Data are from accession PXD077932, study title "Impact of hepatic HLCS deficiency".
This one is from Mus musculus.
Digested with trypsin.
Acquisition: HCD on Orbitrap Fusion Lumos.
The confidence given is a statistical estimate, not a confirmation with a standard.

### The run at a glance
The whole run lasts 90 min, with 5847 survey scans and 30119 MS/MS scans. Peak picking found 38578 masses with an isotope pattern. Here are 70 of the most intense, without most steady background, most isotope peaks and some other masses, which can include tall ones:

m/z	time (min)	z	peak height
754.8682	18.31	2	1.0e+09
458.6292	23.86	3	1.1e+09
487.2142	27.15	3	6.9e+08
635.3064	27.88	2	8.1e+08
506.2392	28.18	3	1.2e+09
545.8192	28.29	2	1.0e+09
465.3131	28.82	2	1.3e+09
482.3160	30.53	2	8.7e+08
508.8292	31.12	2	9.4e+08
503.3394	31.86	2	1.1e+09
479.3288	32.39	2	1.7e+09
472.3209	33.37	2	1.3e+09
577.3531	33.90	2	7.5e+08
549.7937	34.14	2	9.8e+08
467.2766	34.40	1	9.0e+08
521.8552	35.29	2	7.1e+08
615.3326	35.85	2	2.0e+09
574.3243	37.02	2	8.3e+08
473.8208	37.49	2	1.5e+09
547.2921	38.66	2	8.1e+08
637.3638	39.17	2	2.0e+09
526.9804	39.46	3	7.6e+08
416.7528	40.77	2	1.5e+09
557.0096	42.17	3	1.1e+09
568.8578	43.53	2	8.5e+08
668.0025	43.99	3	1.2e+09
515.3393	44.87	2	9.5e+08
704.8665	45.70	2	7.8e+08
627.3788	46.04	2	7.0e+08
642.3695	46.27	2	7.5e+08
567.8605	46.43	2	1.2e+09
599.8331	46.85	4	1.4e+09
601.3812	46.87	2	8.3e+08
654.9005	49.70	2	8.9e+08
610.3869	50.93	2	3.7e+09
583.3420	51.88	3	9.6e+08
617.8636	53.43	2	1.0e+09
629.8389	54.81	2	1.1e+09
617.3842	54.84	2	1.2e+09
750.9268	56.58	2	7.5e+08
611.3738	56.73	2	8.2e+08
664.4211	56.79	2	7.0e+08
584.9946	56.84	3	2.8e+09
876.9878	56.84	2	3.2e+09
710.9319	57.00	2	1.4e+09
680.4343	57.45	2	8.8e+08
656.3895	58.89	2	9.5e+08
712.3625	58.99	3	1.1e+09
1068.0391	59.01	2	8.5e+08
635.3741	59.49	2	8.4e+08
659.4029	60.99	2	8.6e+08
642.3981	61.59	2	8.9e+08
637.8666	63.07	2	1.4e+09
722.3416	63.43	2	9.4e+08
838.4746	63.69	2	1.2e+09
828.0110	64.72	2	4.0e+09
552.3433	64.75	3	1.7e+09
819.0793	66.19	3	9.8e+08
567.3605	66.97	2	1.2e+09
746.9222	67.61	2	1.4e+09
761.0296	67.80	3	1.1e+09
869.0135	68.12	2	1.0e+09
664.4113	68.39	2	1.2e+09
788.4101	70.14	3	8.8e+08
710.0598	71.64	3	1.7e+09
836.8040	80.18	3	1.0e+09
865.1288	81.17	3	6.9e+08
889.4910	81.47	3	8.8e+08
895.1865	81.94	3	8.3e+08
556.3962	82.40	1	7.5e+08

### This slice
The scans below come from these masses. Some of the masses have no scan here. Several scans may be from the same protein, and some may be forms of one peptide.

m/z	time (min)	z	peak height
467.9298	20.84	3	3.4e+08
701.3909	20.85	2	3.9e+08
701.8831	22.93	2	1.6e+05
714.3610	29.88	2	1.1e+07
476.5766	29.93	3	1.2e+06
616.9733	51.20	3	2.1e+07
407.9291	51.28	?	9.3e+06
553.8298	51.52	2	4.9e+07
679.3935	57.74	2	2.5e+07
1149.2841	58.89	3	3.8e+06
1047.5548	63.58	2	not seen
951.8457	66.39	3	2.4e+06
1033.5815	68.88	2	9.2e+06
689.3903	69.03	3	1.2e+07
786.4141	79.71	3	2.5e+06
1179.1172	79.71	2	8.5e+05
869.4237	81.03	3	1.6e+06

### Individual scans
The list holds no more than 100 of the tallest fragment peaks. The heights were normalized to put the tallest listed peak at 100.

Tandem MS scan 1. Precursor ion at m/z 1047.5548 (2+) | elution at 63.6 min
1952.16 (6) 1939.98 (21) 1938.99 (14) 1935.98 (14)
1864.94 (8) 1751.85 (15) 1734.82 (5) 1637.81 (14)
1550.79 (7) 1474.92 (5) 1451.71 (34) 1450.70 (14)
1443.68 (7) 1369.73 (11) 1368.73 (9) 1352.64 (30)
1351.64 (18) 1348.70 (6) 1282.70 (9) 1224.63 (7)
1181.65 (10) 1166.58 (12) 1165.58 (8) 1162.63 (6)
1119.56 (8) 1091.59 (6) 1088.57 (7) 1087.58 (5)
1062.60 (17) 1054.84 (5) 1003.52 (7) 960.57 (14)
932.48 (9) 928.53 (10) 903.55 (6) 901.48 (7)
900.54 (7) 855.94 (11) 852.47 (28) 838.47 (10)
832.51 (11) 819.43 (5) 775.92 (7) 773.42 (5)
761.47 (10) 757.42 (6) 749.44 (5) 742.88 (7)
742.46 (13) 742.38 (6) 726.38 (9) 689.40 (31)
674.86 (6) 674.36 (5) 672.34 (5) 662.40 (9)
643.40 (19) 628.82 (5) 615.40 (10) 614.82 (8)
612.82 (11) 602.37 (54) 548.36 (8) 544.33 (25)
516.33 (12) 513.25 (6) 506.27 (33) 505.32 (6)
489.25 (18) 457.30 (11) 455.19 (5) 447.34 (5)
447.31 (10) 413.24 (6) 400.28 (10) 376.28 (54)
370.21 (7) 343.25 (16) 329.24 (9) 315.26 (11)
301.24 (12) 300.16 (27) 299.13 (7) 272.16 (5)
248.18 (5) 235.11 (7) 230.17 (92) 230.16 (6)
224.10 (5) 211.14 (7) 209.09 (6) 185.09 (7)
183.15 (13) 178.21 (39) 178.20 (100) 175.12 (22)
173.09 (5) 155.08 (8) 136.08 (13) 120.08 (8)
Peak labels: 136.08 -> imm Y, 175.12 -> y1, 230.17 -> tag ion, 315.26 -> a1, 343.25 -> b1, 457.30 -> b2, 516.33 -> a3, 544.33 -> b3, 615.40 -> a4, 643.40 -> b4, 742.46 -> b5, 900.54 -> a7, 928.53 -> b7, 1091.59 -> b8, 1162.63 -> b9, 1165.58 -> y10, 1166.58 -> y10+i, 1351.64 -> y12, 1352.64 -> y12+i, 1450.70 -> y13, 1451.71 -> y13+i
Putative peptide: (+229.16)-LNSVVGEYANAC(+57.02)LQVAR at M+1, confident, 99%
From: Isoamyl acetate-hydrolyzing esterase 1 homolog (Iah1, Q9DB29)

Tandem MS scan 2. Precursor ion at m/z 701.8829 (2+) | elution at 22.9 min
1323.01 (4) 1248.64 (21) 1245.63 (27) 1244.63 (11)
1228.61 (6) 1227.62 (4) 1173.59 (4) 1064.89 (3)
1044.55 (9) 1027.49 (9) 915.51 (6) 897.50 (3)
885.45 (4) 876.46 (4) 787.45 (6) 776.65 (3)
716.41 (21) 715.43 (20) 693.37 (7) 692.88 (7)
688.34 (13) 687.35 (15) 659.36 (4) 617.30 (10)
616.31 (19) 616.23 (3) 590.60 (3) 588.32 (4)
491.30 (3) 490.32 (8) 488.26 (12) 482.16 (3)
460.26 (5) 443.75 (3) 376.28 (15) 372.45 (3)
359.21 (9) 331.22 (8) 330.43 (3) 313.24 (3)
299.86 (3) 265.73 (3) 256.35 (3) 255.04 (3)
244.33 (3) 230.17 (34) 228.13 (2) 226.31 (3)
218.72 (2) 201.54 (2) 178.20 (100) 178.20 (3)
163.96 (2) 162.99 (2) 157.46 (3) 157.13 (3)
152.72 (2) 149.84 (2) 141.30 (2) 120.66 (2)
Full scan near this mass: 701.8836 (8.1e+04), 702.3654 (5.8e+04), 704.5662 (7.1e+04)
Peak labels: 230.17 -> tag ion, 331.22 -> a1, 359.21 -> b1, 376.28 -> y1, 460.26 -> a2, 488.26 -> b2, 491.30 -> y2, 588.32 -> a3, 616.31 -> b3, 659.36 -> a4, 687.35 -> b4, 692.88 -> p-18(2+), 693.37 -> p-17(2+), 716.41 -> y4, 787.45 -> y5, 915.51 -> y6, 1027.49 -> b7, 1044.55 -> y7
Putative peptide: (+229.16)-EEQAPQN(+0.98)K(+229.16), likely, 75%; else (+229.16)-EEQAPQ(+0.98)NK(+229.16), unlikely, 25%
Same sequence; the site is what is uncertain.
From: L-lactate dehydrogenase A chain (Ldha, P06151)

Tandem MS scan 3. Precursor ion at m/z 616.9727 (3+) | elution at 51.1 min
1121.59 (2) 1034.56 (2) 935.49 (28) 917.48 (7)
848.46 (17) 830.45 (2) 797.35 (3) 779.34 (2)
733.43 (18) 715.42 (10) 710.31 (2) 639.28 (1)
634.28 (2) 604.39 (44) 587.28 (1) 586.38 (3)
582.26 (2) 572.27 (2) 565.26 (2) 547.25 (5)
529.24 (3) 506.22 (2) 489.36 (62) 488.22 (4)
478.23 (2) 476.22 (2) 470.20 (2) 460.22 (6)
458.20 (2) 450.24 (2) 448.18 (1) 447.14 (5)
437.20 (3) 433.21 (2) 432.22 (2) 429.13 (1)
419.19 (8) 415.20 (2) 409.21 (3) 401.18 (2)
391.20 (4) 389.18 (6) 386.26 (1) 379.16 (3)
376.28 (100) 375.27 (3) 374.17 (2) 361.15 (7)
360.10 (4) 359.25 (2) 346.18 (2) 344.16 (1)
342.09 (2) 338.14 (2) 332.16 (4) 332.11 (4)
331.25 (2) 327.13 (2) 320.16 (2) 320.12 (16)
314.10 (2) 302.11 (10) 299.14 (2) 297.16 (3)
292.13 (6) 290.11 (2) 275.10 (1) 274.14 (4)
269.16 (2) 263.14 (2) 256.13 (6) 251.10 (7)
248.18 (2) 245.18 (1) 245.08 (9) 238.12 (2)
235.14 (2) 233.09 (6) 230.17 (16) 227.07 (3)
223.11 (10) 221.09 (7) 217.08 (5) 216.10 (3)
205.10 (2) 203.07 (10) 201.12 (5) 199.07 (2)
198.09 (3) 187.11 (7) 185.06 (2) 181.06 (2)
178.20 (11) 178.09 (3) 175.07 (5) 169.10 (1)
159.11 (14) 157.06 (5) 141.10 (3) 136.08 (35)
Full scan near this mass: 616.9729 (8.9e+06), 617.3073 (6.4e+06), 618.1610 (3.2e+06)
Peak labels: 136.08 -> imm Y, 157.06 -> internal-SS-18, 159.11 -> internal-SV-28, 169.10 -> internal-SV-18, 175.07 -> internal-SS, 185.06 -> internal-SD-18, 187.11 -> internal-SV, 198.09 -> internal-GAS-18, 203.07 -> internal-SD, 216.10 -> internal-GAS, 217.08 -> internal-DE-28, 221.09 -> internal-YG, 223.11 -> a2, 227.07 -> internal-DE-18, 230.17 -> tag ion, 233.09 -> b2-18, 235.14 -> internal-VY-28, 245.08 -> internal-DE, 245.18 -> y2(2+), 251.10 -> b2, 256.13 -> internal-SSV-18, 263.14 -> internal-VY, 274.14 -> internal-SSV, 292.13 -> internal-YGA, 314.10 -> internal-SDE-18, 320.12 -> b3-18, 320.16 -> internal-VYG, 332.11 -> internal-SDE, 338.14 -> b3, 342.09 -> internal-DED-18, 359.25 -> y1-17, 360.10 -> internal-DED, 376.28 -> y1, 379.16 -> internal-YGAS, 391.20 -> internal-VYGA, 409.21 -> a4, 419.19 -> b4-18, 437.20 -> b4, 447.14 -> internal-SDED, 489.36 -> y2, 582.26 -> b5-18, 586.38 -> y3-18, 604.39 -> y3, 639.28 -> b6-18, 710.31 -> b7-18, 715.42 -> y4-18, 733.43 -> y4, 797.35 -> b8-18, 830.45 -> y5-18, 848.46 -> y5, 917.48 -> y6-18, 935.49 -> y6, 1034.56 -> y7, 1121.59 -> y8
Putative peptide: YSSVYGASVSDEDLK(+229.16), confident, 99%
From: MICOS complex subunit Mic19 (Chchd3, Q9CRB9)

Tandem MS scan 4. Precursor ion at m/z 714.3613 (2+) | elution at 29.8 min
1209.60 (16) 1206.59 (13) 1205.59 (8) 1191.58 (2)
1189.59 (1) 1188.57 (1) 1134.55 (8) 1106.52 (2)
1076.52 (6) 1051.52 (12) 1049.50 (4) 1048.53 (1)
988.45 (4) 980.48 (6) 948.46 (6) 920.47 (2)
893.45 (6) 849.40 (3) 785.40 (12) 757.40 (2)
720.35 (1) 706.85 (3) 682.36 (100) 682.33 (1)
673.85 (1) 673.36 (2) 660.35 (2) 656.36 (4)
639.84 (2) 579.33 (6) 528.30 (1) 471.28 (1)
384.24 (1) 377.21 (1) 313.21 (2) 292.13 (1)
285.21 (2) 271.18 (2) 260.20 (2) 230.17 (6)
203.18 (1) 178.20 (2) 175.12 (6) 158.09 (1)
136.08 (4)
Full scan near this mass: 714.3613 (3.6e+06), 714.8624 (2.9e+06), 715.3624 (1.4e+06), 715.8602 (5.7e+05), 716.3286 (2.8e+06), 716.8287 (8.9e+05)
Peak labels: 136.08 -> imm Y, 158.09 -> y1-17, 175.12 -> y1, 230.17 -> tag ion, 271.18 -> y2-17, 377.21 -> b1, 384.24 -> b2-64, 471.28 -> b3-64, 528.30 -> b4-64, 579.33 -> y4, 656.36 -> b5-64, 682.36 -> p-64(2+), 720.35 -> b5, 785.40 -> b6-64, 849.40 -> b6, 893.45 -> y7, 948.46 -> b7-64, 980.48 -> y8, 1051.52 -> y9, 1076.52 -> b8-64
Putative peptide: (+229.16)-M(+15.99)ASGQEYQIR, confident, 99%
From: 7-alpha-hydroxycholest-4-en-3-one 12-alpha-hydroxylase (Cyp8b1, O88962)

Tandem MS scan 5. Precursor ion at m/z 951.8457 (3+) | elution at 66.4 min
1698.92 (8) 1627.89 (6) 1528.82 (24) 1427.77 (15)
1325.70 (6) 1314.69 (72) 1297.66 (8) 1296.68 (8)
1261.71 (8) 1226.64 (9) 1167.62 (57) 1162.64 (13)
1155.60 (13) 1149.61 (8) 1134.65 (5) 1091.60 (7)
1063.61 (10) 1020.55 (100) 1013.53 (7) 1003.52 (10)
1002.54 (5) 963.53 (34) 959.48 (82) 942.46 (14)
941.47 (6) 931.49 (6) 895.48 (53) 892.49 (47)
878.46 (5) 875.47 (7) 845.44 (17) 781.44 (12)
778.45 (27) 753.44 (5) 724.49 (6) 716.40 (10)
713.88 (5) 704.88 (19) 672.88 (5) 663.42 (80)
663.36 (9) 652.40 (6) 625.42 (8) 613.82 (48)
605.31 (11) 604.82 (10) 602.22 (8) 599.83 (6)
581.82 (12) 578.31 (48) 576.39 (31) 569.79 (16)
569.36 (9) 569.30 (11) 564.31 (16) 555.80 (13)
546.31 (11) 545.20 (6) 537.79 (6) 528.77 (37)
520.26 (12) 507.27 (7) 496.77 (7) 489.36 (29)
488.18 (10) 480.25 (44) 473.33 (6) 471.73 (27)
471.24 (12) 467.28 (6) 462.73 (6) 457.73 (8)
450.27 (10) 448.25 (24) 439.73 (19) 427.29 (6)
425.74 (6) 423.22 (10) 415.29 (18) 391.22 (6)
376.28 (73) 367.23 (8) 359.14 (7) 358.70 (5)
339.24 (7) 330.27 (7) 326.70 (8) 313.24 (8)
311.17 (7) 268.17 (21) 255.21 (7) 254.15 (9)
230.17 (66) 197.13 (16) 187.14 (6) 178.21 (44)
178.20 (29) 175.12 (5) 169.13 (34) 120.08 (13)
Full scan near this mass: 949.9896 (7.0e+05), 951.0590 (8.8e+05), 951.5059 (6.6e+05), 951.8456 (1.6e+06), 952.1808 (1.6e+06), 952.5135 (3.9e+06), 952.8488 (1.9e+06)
Peak labels: 120.08 -> imm F, 169.13 -> internal-PV-28, 197.13 -> internal-PV, 230.17 -> tag ion, 268.17 -> internal-PVA, 311.17 -> internal-NPV, 330.27 -> a1, 358.70 -> b5(2+), 359.14 -> internal-GPGM(+15.99), 367.23 -> internal-PVAV, 376.28 -> y1, 415.29 -> b2, 423.22 -> b6(2+), 471.24 -> b7-18(2+), 471.73 -> b7-17(2+), 480.25 -> b7(2+), 488.18 -> internal-M(+15.99)ENP, 489.36 -> y2, 520.26 -> b8-17(2+), 528.77 -> b8(2+), 545.20 -> internal-PGM(+15.99)EN, 569.30 -> b9-18(2+), 569.36 -> b4, 569.79 -> b9-17(2+), 576.39 -> y3, 578.31 -> b9(2+), 604.82 -> b10-18(2+), 605.31 -> b10-17(2+), 613.82 -> b10(2+), 652.40 -> b5-64, 663.36 -> b11(2+), 663.42 -> y4, 704.88 -> b12-18(2+), 713.88 -> b12(2+), 716.40 -> b5, 778.45 -> y5, 781.44 -> b6-64, 845.44 -> b6, 875.47 -> y6-17, 892.49 -> y6, 895.48 -> b7-64, 931.49 -> a7, 941.47 -> b7-18, 942.46 -> b7-17, 959.48 -> b7, 963.53 -> y7, 1002.54 -> y8-18, 1003.52 -> y8-17, 1020.55 -> y8, 1091.60 -> b9-64, 1149.61 -> y9-18, 1155.60 -> b9, 1162.64 -> b10-64, 1167.62 -> y9, 1226.64 -> b10, 1261.71 -> b11-64, 1296.68 -> y10-18, 1297.66 -> y10-17, 1314.69 -> y10, 1325.70 -> b11, 1427.77 -> y11, 1528.82 -> y12, 1627.89 -> y13, 1698.92 -> y14
Putative peptide: (+229.16)-KGPGM(+15.99)ENPVAVTIFFGANDSSLK(+229.16), probable, 95%
From: Isoamyl acetate-hydrolyzing esterase 1 homolog (Iah1, Q9DB29)

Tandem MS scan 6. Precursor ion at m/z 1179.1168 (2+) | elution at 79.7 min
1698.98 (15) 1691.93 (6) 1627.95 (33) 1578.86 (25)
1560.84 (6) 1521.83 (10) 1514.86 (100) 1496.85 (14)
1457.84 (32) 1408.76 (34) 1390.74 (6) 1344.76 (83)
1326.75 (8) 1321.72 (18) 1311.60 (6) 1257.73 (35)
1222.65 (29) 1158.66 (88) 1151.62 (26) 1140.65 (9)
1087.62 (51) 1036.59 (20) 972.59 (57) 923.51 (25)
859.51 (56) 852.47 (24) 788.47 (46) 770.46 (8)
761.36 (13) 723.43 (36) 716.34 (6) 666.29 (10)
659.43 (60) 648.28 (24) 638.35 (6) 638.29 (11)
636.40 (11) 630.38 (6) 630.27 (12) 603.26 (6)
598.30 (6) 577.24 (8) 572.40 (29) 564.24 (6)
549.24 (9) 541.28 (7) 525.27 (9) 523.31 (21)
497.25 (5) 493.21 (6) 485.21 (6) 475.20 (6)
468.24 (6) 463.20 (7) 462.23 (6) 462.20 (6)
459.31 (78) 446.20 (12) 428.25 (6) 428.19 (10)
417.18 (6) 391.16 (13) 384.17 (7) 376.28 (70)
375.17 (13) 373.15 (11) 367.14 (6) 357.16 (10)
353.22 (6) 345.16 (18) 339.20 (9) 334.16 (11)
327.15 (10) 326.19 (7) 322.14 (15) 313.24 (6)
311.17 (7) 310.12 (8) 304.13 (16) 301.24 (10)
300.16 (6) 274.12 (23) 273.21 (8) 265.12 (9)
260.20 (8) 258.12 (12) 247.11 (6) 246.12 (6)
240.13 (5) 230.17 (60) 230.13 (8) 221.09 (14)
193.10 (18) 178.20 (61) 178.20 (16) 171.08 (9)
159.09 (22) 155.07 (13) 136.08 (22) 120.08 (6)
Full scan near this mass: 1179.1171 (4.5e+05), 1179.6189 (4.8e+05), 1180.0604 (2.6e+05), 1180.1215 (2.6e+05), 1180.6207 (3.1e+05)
Peak labels: 136.08 -> imm Y, 159.09 -> imm W, 193.10 -> a2, 221.09 -> b2, 230.17 -> tag ion, 300.16 -> internal-ADL, 304.13 -> b3-18, 322.14 -> b3, 327.15 -> internal-SWA-18, 345.16 -> internal-SWA, 357.16 -> internal-TSW-18, 375.17 -> internal-TSW, 376.28 -> y1, 391.16 -> b4-18, 446.20 -> internal-TSWA, 459.31 -> y2-64, 523.31 -> y2, 572.40 -> y3-64, 577.24 -> b5-18, 636.40 -> y3, 638.29 -> a6, 648.28 -> b6-18, 659.43 -> y4-64, 666.29 -> b6, 723.43 -> y4, 761.36 -> b7-18, 788.47 -> y5-64, 852.47 -> y5, 859.51 -> y6-64, 923.51 -> y6, 972.59 -> y7-64, 1036.59 -> y7, 1087.62 -> y8-64, 1151.62 -> y8, 1158.66 -> y9-64, 1222.65 -> y9, 1257.73 -> y10-64, 1321.72 -> y10, 1344.76 -> y11-64, 1390.74 -> y11-18, 1408.76 -> y11, 1457.84 -> y12-64, 1514.86 -> y13-64, 1521.83 -> y12, 1560.84 -> y13-18, 1578.86 -> y13, 1627.95 -> y14-64, 1691.93 -> y14, 1698.98 -> y15-64
Putative peptide: GYTSWAIGLSVADLAESIM(+15.99)K(+229.16), confident, 99%
From: L-lactate dehydrogenase A chain (Ldha, P06151)

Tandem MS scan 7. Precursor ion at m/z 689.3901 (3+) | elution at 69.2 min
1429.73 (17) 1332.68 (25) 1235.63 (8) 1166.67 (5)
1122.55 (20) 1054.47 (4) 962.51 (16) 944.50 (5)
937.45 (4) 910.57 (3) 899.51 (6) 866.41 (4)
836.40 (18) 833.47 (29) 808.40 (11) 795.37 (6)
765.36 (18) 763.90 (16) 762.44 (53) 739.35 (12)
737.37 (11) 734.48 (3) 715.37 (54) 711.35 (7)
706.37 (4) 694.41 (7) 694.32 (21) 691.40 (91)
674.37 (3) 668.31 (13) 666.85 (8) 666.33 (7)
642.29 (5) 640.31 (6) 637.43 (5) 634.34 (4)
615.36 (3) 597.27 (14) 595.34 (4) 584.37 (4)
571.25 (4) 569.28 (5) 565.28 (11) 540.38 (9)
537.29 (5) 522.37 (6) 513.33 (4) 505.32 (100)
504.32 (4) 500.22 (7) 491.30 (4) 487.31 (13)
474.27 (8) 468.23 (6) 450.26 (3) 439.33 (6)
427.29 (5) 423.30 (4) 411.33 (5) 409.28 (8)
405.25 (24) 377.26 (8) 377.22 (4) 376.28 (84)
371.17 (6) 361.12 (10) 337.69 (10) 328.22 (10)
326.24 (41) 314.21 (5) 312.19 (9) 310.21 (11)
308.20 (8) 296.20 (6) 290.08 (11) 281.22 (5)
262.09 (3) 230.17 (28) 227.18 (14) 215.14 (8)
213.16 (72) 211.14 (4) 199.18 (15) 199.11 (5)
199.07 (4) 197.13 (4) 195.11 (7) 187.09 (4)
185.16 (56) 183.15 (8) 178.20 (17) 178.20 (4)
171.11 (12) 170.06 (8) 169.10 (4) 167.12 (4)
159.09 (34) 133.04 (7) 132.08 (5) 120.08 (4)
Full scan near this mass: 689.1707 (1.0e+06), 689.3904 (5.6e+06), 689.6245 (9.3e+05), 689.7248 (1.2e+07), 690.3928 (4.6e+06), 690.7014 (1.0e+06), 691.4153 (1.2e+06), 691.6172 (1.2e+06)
Peak labels: 133.04 -> imm C(cam), 159.09 -> imm W, 167.12 -> internal-PP-28, 171.11 -> internal-TP-28, 183.15 -> internal-PL-28, 185.16 -> a2, 195.11 -> internal-PP, 197.13 -> internal-IT-18, 199.11 -> internal-TP, 199.18 -> internal-IL-28, 211.14 -> internal-PL, 213.16 -> b2, 215.14 -> internal-IT, 227.18 -> internal-IL, 230.17 -> tag ion, 262.09 -> internal-C(+57.02)E-28, 290.08 -> internal-C(+57.02)E, 308.20 -> internal-PPL, 310.21 -> internal-LIT-18, 312.19 -> internal-ITP, 326.24 -> b3, 328.22 -> internal-LIT, 337.69 -> y3-17(2+), 361.12 -> internal-C(+57.02)EA, 371.17 -> internal-PLC(+57.02), 376.28 -> y1, 405.25 -> internal-PPPL, 411.33 -> a4, 439.33 -> b4, 468.23 -> internal-PPLC(+57.02), 487.31 -> y2-18, 500.22 -> internal-PLC(+57.02)E, 505.32 -> y2, 522.37 -> b5-18, 540.38 -> b5, 565.28 -> internal-PPPLC(+57.02), 571.25 -> internal-PLC(+57.02)EA, 597.27 -> internal-PPLC(+57.02)E, 637.43 -> b6, 642.29 -> internal-PLC(+57.02)EAA, 666.85 -> y9(2+), 668.31 -> internal-PPLC(+57.02)EA, 674.37 -> y3-17, 691.40 -> y3, 694.32 -> internal-PPPLC(+57.02)E, 706.37 -> y10-18(2+), 715.37 -> y10(2+), 734.48 -> b7, 762.44 -> y4, 763.90 -> y11(2+), 833.47 -> y5, 944.50 -> y6-18, 962.51 -> y6, 1122.55 -> y7, 1235.63 -> y8, 1332.68 -> y9, 1429.73 -> y10
Putative peptide: VILITPPPLC(+57.02)EAAWEK(+229.16), confident, 99%
From: Isoamyl acetate-hydrolyzing esterase 1 homolog (Iah1, Q9DB29)

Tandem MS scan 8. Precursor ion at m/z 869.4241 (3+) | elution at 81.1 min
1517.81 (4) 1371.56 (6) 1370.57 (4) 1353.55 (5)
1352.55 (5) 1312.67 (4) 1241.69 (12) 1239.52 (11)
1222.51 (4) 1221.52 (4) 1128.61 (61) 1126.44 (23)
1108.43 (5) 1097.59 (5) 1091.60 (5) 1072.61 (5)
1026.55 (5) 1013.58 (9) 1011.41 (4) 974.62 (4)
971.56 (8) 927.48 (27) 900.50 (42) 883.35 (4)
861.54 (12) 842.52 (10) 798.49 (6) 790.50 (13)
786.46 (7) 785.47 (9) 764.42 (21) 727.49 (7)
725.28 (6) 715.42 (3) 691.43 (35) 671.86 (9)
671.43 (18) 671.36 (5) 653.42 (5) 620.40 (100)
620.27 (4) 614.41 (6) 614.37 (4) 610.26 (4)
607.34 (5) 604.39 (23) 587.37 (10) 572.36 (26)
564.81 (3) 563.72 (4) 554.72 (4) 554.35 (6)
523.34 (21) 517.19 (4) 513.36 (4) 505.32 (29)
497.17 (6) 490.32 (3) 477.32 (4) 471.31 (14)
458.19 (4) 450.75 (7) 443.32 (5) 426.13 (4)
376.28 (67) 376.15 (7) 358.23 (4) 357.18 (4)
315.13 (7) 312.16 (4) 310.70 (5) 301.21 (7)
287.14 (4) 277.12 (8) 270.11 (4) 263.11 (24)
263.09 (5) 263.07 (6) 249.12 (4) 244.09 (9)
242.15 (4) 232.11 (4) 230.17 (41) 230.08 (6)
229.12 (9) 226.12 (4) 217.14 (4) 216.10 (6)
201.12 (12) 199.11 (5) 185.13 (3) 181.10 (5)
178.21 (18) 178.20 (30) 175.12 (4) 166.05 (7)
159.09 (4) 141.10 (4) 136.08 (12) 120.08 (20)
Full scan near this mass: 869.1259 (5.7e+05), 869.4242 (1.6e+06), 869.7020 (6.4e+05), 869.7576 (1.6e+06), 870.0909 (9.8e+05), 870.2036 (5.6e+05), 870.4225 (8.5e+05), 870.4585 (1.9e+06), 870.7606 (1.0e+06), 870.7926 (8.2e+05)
Peak labels: 120.08 -> imm F, 136.08 -> imm Y, 201.12 -> a2, 229.12 -> b2, 230.17 -> tag ion, 242.15 -> internal-AVA, 244.09 -> internal-ADG, 287.14 -> internal-GTQ, 310.70 -> y3(2+), 312.16 -> b3-64, 357.18 -> internal-QDL, 376.15 -> b3, 376.28 -> y1, 426.13 -> internal-DM(+15.99)Y, 497.17 -> internal-DM(+15.99)YA, 523.34 -> y2, 610.26 -> b5, 620.40 -> y3, 691.43 -> y4, 725.28 -> b6, 790.50 -> y5, 861.54 -> y6, 883.35 -> b8, 974.62 -> y7, 1011.41 -> b9, 1108.43 -> b10-18, 1126.44 -> b10, 1221.52 -> b11-18, 1222.51 -> b11-18+i, 1239.52 -> b11, 1352.55 -> b12-18, 1353.55 -> b12-18+i, 1370.57 -> b12, 1371.56 -> b12+i
Putative peptide: IDM(+15.99)YADGTQDLMMMIAVAPFK(+229.16), confident, 99%
From: Glutathione S-transferase A4 (Gsta4, P24472)

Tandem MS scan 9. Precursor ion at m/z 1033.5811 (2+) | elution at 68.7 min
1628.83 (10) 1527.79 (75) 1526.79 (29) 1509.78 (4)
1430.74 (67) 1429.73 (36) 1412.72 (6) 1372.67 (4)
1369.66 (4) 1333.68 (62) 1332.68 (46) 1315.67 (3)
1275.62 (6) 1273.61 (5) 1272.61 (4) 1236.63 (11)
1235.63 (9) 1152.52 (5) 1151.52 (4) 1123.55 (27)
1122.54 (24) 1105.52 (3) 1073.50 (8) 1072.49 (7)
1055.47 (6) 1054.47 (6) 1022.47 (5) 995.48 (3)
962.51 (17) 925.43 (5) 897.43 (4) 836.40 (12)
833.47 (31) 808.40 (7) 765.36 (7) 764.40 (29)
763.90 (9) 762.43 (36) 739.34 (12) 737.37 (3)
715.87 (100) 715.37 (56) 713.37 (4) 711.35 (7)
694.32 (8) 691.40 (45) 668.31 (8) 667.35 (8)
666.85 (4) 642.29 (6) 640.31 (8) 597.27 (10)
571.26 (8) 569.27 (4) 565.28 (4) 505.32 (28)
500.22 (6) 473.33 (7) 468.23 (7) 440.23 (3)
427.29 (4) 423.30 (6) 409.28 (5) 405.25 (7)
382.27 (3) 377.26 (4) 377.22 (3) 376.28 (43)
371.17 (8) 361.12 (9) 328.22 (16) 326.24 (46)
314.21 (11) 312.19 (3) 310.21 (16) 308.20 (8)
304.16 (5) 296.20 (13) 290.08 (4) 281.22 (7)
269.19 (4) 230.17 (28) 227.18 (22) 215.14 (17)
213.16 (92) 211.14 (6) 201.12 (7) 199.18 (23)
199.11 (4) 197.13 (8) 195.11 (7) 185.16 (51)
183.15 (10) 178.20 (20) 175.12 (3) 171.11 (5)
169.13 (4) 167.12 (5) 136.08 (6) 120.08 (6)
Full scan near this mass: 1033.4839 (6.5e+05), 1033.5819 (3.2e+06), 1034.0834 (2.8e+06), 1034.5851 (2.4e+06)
Same neutral mass as scan 7, in a different charge state and at about the same time. Recurring here: scan 7's y6, y7, y8, y9, y9(2+), y10, y10(2+) and y11(2+).
Peak labels: 167.12 -> internal-PP-28, 171.11 -> internal-TP-28, 183.15 -> internal-PL-28, 185.16 -> a2, 195.11 -> internal-PP, 197.13 -> internal-IT-18, 199.11 -> internal-TP, 199.18 -> internal-IL-28, 211.14 -> internal-PL, 213.16 -> b2, 215.14 -> internal-IT, 227.18 -> internal-IL, 230.17 -> tag ion, 290.08 -> internal-C(+57.02)E, 308.20 -> internal-PPL, 310.21 -> internal-LIT-18, 312.19 -> internal-ITP, 326.24 -> b3, 328.22 -> internal-LIT, 361.12 -> internal-C(+57.02)EA, 371.17 -> internal-PLC(+57.02), 376.28 -> y1, 405.25 -> internal-PPPL, 468.23 -> internal-PPLC(+57.02), 500.22 -> internal-PLC(+57.02)E, 505.32 -> y2, 565.28 -> internal-PPPLC(+57.02), 571.26 -> internal-PLC(+57.02)EA, 597.27 -> internal-PPLC(+57.02)E, 642.29 -> internal-PLC(+57.02)EAA, 666.85 -> y9(2+), 668.31 -> internal-PPLC(+57.02)EA, 691.40 -> y3, 694.32 -> internal-PPPLC(+57.02)E, 715.37 -> y10(2+), 762.43 -> y4, 763.90 -> y11(2+), 833.47 -> y5, 962.51 -> y6, 1105.52 -> y7-17, 1122.54 -> y7, 1123.55 -> y7+i, 1235.63 -> y8, 1236.63 -> y8+i, 1332.68 -> y9, 1333.68 -> y9+i, 1429.73 -> y10, 1526.79 -> y11
Putative peptide: VILITPPPLC(+57.02)EAAWEK(+229.16), probable, 95%
From: Isoamyl acetate-hydrolyzing esterase 1 homolog (Iah1, Q9DB29)

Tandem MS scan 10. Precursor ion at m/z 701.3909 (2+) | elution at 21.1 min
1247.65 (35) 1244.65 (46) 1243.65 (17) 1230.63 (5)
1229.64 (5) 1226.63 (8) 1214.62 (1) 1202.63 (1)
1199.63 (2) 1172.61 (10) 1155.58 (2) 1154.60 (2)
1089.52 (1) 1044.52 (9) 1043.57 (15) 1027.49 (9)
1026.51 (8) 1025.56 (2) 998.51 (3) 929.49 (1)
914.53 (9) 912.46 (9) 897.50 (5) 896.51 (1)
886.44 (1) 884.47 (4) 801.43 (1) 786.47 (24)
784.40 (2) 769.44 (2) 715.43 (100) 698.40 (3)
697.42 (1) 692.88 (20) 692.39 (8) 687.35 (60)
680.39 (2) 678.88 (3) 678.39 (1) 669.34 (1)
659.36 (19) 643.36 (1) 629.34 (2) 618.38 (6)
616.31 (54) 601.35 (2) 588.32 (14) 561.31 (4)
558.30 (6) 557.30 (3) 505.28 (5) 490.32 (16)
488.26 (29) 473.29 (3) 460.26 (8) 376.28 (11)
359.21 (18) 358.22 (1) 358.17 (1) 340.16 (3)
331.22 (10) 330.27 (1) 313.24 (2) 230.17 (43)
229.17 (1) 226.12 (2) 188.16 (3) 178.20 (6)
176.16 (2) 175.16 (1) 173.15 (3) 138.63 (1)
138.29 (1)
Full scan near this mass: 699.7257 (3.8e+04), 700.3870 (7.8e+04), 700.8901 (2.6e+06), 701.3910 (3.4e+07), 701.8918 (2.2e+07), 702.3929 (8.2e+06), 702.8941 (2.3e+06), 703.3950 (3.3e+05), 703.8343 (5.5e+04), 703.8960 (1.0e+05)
Peak labels: 226.12 -> internal-PQ, 230.17 -> tag ion, 331.22 -> a1, 340.16 -> internal-PQN, 358.22 -> y4(2+), 359.21 -> b1, 376.28 -> y1, 460.26 -> a2, 473.29 -> y2-17, 488.26 -> b2, 490.32 -> y2, 588.32 -> a3, 601.35 -> y3-17, 616.31 -> b3, 618.38 -> y3, 659.36 -> a4, 669.34 -> b4-18, 687.35 -> b4, 692.39 -> p-18(2+), 692.88 -> p-17(2+), 697.42 -> y4-18, 698.40 -> y4-17, 715.43 -> y4, 769.44 -> y5-17, 784.40 -> b5, 786.47 -> y5, 884.47 -> a6, 897.50 -> y6-17, 912.46 -> b6, 914.53 -> y6, 998.51 -> a7, 1025.56 -> y7-18, 1026.51 -> b7, 1043.57 -> y7
Putative peptide: (+229.16)-EEQAPQNK(+229.16), confident, 99%
From: L-lactate dehydrogenase A chain (Ldha, P06151)

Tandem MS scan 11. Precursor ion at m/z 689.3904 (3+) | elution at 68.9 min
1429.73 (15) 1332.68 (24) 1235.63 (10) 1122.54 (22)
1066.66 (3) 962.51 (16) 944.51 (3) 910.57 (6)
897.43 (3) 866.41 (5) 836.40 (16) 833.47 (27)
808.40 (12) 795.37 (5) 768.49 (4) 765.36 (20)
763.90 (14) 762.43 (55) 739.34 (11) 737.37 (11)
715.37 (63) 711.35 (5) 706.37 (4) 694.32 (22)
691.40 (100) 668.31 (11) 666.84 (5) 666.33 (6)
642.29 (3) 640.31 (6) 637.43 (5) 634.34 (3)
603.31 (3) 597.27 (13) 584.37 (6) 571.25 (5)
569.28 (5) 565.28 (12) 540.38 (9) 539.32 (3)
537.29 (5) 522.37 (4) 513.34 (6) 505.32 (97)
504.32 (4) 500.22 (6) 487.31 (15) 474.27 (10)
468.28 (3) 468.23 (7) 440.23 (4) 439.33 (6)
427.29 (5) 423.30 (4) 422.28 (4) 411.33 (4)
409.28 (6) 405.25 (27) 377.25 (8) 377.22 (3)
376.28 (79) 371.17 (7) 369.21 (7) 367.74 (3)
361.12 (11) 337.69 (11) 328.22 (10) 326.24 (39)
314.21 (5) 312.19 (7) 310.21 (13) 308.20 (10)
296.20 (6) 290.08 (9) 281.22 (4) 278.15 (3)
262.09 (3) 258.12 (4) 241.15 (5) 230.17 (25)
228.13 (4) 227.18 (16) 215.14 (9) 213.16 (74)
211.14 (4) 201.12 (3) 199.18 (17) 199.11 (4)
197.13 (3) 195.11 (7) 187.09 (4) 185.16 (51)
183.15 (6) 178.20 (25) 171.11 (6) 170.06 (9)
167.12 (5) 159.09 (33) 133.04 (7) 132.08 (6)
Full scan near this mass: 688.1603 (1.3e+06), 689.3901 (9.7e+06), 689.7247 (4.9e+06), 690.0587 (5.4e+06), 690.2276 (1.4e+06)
The same precursor as scan 7 and at about the same time. Recurring here: that scan's y6, y7, y8, y9, y9(2+), y10, y10(2+) and y11(2+).
Peak labels: 133.04 -> imm C(cam), 159.09 -> imm W, 167.12 -> internal-PP-28, 171.11 -> internal-TP-28, 183.15 -> internal-PL-28, 185.16 -> a2, 195.11 -> internal-PP, 197.13 -> internal-IT-18, 199.11 -> internal-TP, 199.18 -> internal-IL-28, 211.14 -> internal-PL, 213.16 -> b2, 215.14 -> internal-IT, 227.18 -> internal-IL, 230.17 -> tag ion, 258.12 -> internal-AW, 262.09 -> internal-C(+57.02)E-28, 290.08 -> internal-C(+57.02)E, 308.20 -> internal-PPL, 310.21 -> internal-LIT-18, 312.19 -> internal-ITP, 326.24 -> b3, 328.22 -> internal-LIT, 337.69 -> y3-17(2+), 361.12 -> internal-C(+57.02)EA, 371.17 -> internal-PLC(+57.02), 376.28 -> y1, 405.25 -> internal-PPPL, 411.33 -> a4, 439.33 -> b4, 468.23 -> internal-PPLC(+57.02), 487.31 -> y2-18, 500.22 -> internal-PLC(+57.02)E, 505.32 -> y2, 522.37 -> b5-18, 540.38 -> b5, 565.28 -> internal-PPPLC(+57.02), 571.25 -> internal-PLC(+57.02)EA, 597.27 -> internal-PPLC(+57.02)E, 637.43 -> b6, 642.29 -> internal-PLC(+57.02)EAA, 666.84 -> y9(2+), 668.31 -> internal-PPLC(+57.02)EA, 691.40 -> y3, 694.32 -> internal-PPPLC(+57.02)E, 706.37 -> y10-18(2+), 715.37 -> y10(2+), 762.43 -> y4, 763.90 -> y11(2+), 833.47 -> y5, 944.51 -> y6-18, 962.51 -> y6, 1122.54 -> y7, 1235.63 -> y8, 1332.68 -> y9, 1429.73 -> y10
Putative peptide: VILITPPPLC(+57.02)EAAWEK(+229.16), confident, 99%
From: Isoamyl acetate-hydrolyzing esterase 1 homolog (Iah1, Q9DB29)

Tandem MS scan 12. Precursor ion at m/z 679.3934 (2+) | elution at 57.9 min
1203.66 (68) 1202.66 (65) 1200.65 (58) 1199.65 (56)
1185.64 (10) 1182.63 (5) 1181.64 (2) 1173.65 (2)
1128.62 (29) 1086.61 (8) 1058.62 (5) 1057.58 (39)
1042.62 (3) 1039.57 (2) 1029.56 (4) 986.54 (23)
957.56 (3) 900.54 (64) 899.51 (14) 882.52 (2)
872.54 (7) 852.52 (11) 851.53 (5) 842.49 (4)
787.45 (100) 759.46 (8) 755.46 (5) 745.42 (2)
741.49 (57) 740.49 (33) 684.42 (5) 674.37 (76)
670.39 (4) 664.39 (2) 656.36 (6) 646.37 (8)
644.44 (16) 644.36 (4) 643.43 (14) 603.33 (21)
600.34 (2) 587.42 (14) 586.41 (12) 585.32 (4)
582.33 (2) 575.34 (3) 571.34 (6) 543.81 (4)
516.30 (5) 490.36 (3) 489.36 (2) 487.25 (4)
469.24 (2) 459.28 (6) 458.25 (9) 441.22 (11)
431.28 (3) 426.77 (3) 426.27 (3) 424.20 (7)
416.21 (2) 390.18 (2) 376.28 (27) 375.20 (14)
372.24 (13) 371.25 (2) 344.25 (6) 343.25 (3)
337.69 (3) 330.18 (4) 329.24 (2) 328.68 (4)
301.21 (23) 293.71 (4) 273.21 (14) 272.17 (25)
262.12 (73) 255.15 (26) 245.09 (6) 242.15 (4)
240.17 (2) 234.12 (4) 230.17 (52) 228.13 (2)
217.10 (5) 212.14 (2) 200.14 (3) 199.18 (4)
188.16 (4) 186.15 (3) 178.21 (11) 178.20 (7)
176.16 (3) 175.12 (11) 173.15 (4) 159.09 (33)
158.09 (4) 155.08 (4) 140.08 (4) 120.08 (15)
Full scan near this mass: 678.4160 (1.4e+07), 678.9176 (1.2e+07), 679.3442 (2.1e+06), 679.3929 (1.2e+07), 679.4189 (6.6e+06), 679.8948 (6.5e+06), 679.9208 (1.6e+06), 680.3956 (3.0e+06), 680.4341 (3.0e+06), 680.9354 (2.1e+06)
Peak labels: 158.09 -> y1-17, 159.09 -> imm W, 175.12 -> y1, 230.17 -> tag ion, 255.15 -> y2-17, 272.17 -> y2, 273.21 -> a1, 301.21 -> b1, 344.25 -> a2, 372.24 -> b2, 431.28 -> a3, 441.22 -> y3-17, 458.25 -> y3, 459.28 -> b3, 516.30 -> b4, 571.34 -> y4, 575.34 -> a5, 585.32 -> b5-18, 603.33 -> b5, 646.37 -> a6, 656.36 -> b6-18, 670.39 -> p-18(2+), 674.37 -> b6, 684.42 -> y5, 755.46 -> y6, 759.46 -> a7, 787.45 -> b7, 842.49 -> y7, 872.54 -> a8, 882.52 -> b8-18, 899.51 -> y8, 900.54 -> b8, 986.54 -> y9, 1039.57 -> y10-18, 1057.58 -> y10, 1058.62 -> a9, 1086.61 -> b9
Putative peptide: (+229.16)-AASGSALLWPR, confident, 99%
From: Isoamyl acetate-hydrolyzing esterase 1 homolog (Iah1, Q9DB29)

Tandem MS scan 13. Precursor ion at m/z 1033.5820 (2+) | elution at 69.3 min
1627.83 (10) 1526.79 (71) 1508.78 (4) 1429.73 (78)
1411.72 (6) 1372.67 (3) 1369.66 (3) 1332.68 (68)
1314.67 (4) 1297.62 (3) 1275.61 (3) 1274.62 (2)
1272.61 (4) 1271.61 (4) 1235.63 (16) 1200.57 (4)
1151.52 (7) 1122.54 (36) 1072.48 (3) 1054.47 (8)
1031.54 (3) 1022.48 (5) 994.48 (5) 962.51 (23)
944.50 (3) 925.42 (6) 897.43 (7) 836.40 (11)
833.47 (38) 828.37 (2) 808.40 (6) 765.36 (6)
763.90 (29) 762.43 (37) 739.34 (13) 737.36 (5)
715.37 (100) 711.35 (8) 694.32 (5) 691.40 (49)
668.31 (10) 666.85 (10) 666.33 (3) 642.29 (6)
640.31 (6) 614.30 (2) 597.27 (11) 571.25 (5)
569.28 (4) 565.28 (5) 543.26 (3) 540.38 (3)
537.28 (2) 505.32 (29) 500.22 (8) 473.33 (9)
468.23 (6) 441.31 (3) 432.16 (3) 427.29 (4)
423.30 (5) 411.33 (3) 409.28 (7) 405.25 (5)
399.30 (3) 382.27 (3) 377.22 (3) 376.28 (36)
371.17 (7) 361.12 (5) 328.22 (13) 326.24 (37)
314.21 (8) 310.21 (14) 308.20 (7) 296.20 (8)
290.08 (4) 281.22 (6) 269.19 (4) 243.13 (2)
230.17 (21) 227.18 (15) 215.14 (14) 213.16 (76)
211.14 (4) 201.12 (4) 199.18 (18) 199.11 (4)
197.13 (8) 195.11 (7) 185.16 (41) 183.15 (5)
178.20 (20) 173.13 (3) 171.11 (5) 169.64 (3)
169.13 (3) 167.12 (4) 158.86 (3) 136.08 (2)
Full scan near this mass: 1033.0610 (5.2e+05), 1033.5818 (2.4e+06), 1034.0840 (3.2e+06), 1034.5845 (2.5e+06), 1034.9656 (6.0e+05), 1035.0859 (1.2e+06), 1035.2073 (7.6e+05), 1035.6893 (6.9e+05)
The same neutral mass as scan 11, in a different charge state and at about the same time. The peaks in common include that scan's y6, y7, y8, y9, y9(2+), y10, y10(2+) and y11(2+).
Peak labels: 167.12 -> internal-PP-28, 171.11 -> internal-TP-28, 183.15 -> internal-PL-28, 185.16 -> a2, 195.11 -> internal-PP, 197.13 -> internal-IT-18, 199.11 -> internal-TP, 199.18 -> internal-IL-28, 211.14 -> internal-PL, 213.16 -> b2, 215.14 -> internal-IT, 227.18 -> internal-IL, 230.17 -> tag ion, 290.08 -> internal-C(+57.02)E, 308.20 -> internal-PPL, 310.21 -> internal-LIT-18, 326.24 -> b3, 328.22 -> internal-LIT, 361.12 -> internal-C(+57.02)EA, 371.17 -> internal-PLC(+57.02), 376.28 -> y1, 405.25 -> internal-PPPL, 432.16 -> internal-C(+57.02)EAA, 441.31 -> internal-ILIT, 468.23 -> internal-PPLC(+57.02), 500.22 -> internal-PLC(+57.02)E, 505.32 -> y2, 540.38 -> b5, 565.28 -> internal-PPPLC(+57.02), 571.25 -> internal-PLC(+57.02)EA, 597.27 -> internal-PPLC(+57.02)E, 642.29 -> internal-PLC(+57.02)EAA, 666.85 -> y9(2+), 668.31 -> internal-PPLC(+57.02)EA, 691.40 -> y3, 694.32 -> internal-PPPLC(+57.02)E, 715.37 -> y10(2+), 762.43 -> y4, 763.90 -> y11(2+), 833.47 -> y5, 944.50 -> y6-18, 962.51 -> y6, 1122.54 -> y7, 1235.63 -> y8, 1314.67 -> y9-18, 1332.68 -> y9, 1411.72 -> y10-18, 1429.73 -> y10, 1508.78 -> y11-18, 1526.79 -> y11, 1627.83 -> y12
Putative peptide: VILITPPPLC(+57.02)EAAWEK(+229.16), confident, 99%
From: Isoamyl acetate-hydrolyzing esterase 1 homolog (Iah1, Q9DB29)

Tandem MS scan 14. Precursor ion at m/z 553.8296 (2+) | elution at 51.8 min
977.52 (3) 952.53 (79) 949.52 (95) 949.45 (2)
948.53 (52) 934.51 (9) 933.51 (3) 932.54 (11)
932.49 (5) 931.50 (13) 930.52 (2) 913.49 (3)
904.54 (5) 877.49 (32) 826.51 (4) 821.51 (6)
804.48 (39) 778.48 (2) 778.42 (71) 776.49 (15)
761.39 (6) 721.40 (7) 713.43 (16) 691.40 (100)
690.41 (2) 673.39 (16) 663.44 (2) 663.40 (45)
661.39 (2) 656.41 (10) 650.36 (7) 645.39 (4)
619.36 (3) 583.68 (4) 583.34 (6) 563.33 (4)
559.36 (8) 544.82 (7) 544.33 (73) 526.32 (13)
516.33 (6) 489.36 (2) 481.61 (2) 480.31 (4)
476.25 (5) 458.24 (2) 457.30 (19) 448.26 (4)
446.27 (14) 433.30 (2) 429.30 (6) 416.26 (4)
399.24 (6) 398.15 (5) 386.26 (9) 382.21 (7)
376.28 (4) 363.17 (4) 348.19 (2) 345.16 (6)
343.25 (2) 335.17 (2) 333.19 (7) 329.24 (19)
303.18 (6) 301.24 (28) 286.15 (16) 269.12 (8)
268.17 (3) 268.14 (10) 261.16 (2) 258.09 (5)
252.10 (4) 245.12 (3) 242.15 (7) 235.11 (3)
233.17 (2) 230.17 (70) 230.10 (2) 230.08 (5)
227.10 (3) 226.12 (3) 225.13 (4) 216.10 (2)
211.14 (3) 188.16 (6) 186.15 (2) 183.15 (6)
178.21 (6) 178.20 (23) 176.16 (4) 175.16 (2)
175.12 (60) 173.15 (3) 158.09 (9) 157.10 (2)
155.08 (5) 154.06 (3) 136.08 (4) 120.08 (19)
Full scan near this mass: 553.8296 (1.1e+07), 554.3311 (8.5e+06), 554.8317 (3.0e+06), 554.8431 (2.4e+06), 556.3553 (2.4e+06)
Peak labels: 120.08 -> imm F, 158.09 -> y1-17, 175.12 -> y1, 216.10 -> internal-GAS, 230.17 -> tag ion, 233.17 -> internal-FL-28, 235.11 -> internal-SF, 242.15 -> internal-LQ, 261.16 -> internal-FL, 286.15 -> y2-17, 301.24 -> a1, 303.18 -> y2, 329.24 -> b1, 348.19 -> internal-SFL, 363.17 -> internal-GASF, 386.26 -> b2, 399.24 -> y3-17, 416.26 -> y3, 429.30 -> a3, 457.30 -> b3, 476.25 -> internal-SFLQ, 516.33 -> a4, 526.32 -> b4-18, 544.33 -> b4, 544.82 -> p-18(2+), 563.33 -> y4, 650.36 -> y5, 663.40 -> a5, 673.39 -> b5-18, 691.40 -> b5, 721.40 -> y6, 761.39 -> y7-17, 776.49 -> a6, 778.42 -> y7, 804.48 -> b6, 904.54 -> a7, 932.54 -> b7
Putative peptide: (+229.16)-VGASFLQR, confident, 99%
From: Aspartate aminotransferase, mitochondrial (Got2, P05202)

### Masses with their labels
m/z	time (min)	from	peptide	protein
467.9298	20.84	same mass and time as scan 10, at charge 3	(+229.16)-EEQAPQNK(+229.16)	Ldha
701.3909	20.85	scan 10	(+229.16)-EEQAPQNK(+229.16)	Ldha
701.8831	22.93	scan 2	(+229.16)-EEQAPQN(+0.98)K(+229.16) (site uncertain)	Ldha
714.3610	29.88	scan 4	(+229.16)-M(+15.99)ASGQEYQIR	Cyp8b1
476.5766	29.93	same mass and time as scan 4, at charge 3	(+229.16)-M(+15.99)ASGQEYQIR	Cyp8b1
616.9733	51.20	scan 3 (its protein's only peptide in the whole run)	YSSVYGASVSDEDLK(+229.16)	Chchd3 (rests on one peptide)
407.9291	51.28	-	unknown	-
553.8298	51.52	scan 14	(+229.16)-VGASFLQR	Got2
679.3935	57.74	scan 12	(+229.16)-AASGSALLWPR	Iah1
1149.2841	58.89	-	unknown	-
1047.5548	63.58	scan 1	(+229.16)-LNSVVGEYANAC(+57.02)LQVAR at M+1	Iah1
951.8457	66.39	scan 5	(+229.16)-KGPGM(+15.99)ENPVAVTIFFGANDSSLK(+229.16)	Iah1
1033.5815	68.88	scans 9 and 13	VILITPPPLC(+57.02)EAAWEK(+229.16)	Iah1
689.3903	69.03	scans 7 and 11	VILITPPPLC(+57.02)EAAWEK(+229.16)	Iah1
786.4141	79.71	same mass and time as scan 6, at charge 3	GYTSWAIGLSVADLAESIM(+15.99)K(+229.16)	Ldha
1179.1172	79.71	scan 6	GYTSWAIGLSVADLAESIM(+15.99)K(+229.16)	Ldha
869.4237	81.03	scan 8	IDM(+15.99)YADGTQDLMMMIAVAPFK(+229.16)	Gsta4

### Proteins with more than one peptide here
- Scans 1, 5, 7, 9, 11, 12 and 13: 4 peptides of Isoamyl acetate-hydrolyzing esterase 1 homolog (Iah1, Q9DB29). These scans cover residues 7-17, 72-94, 128-143 and 155-171 of its 249 residues.
- Scans 2, 6 and 10: 2 peptides of L-lactate dehydrogenase A chain (Ldha, P06151). These scans cover residues 15-22 and 246-265 of its 332 residues.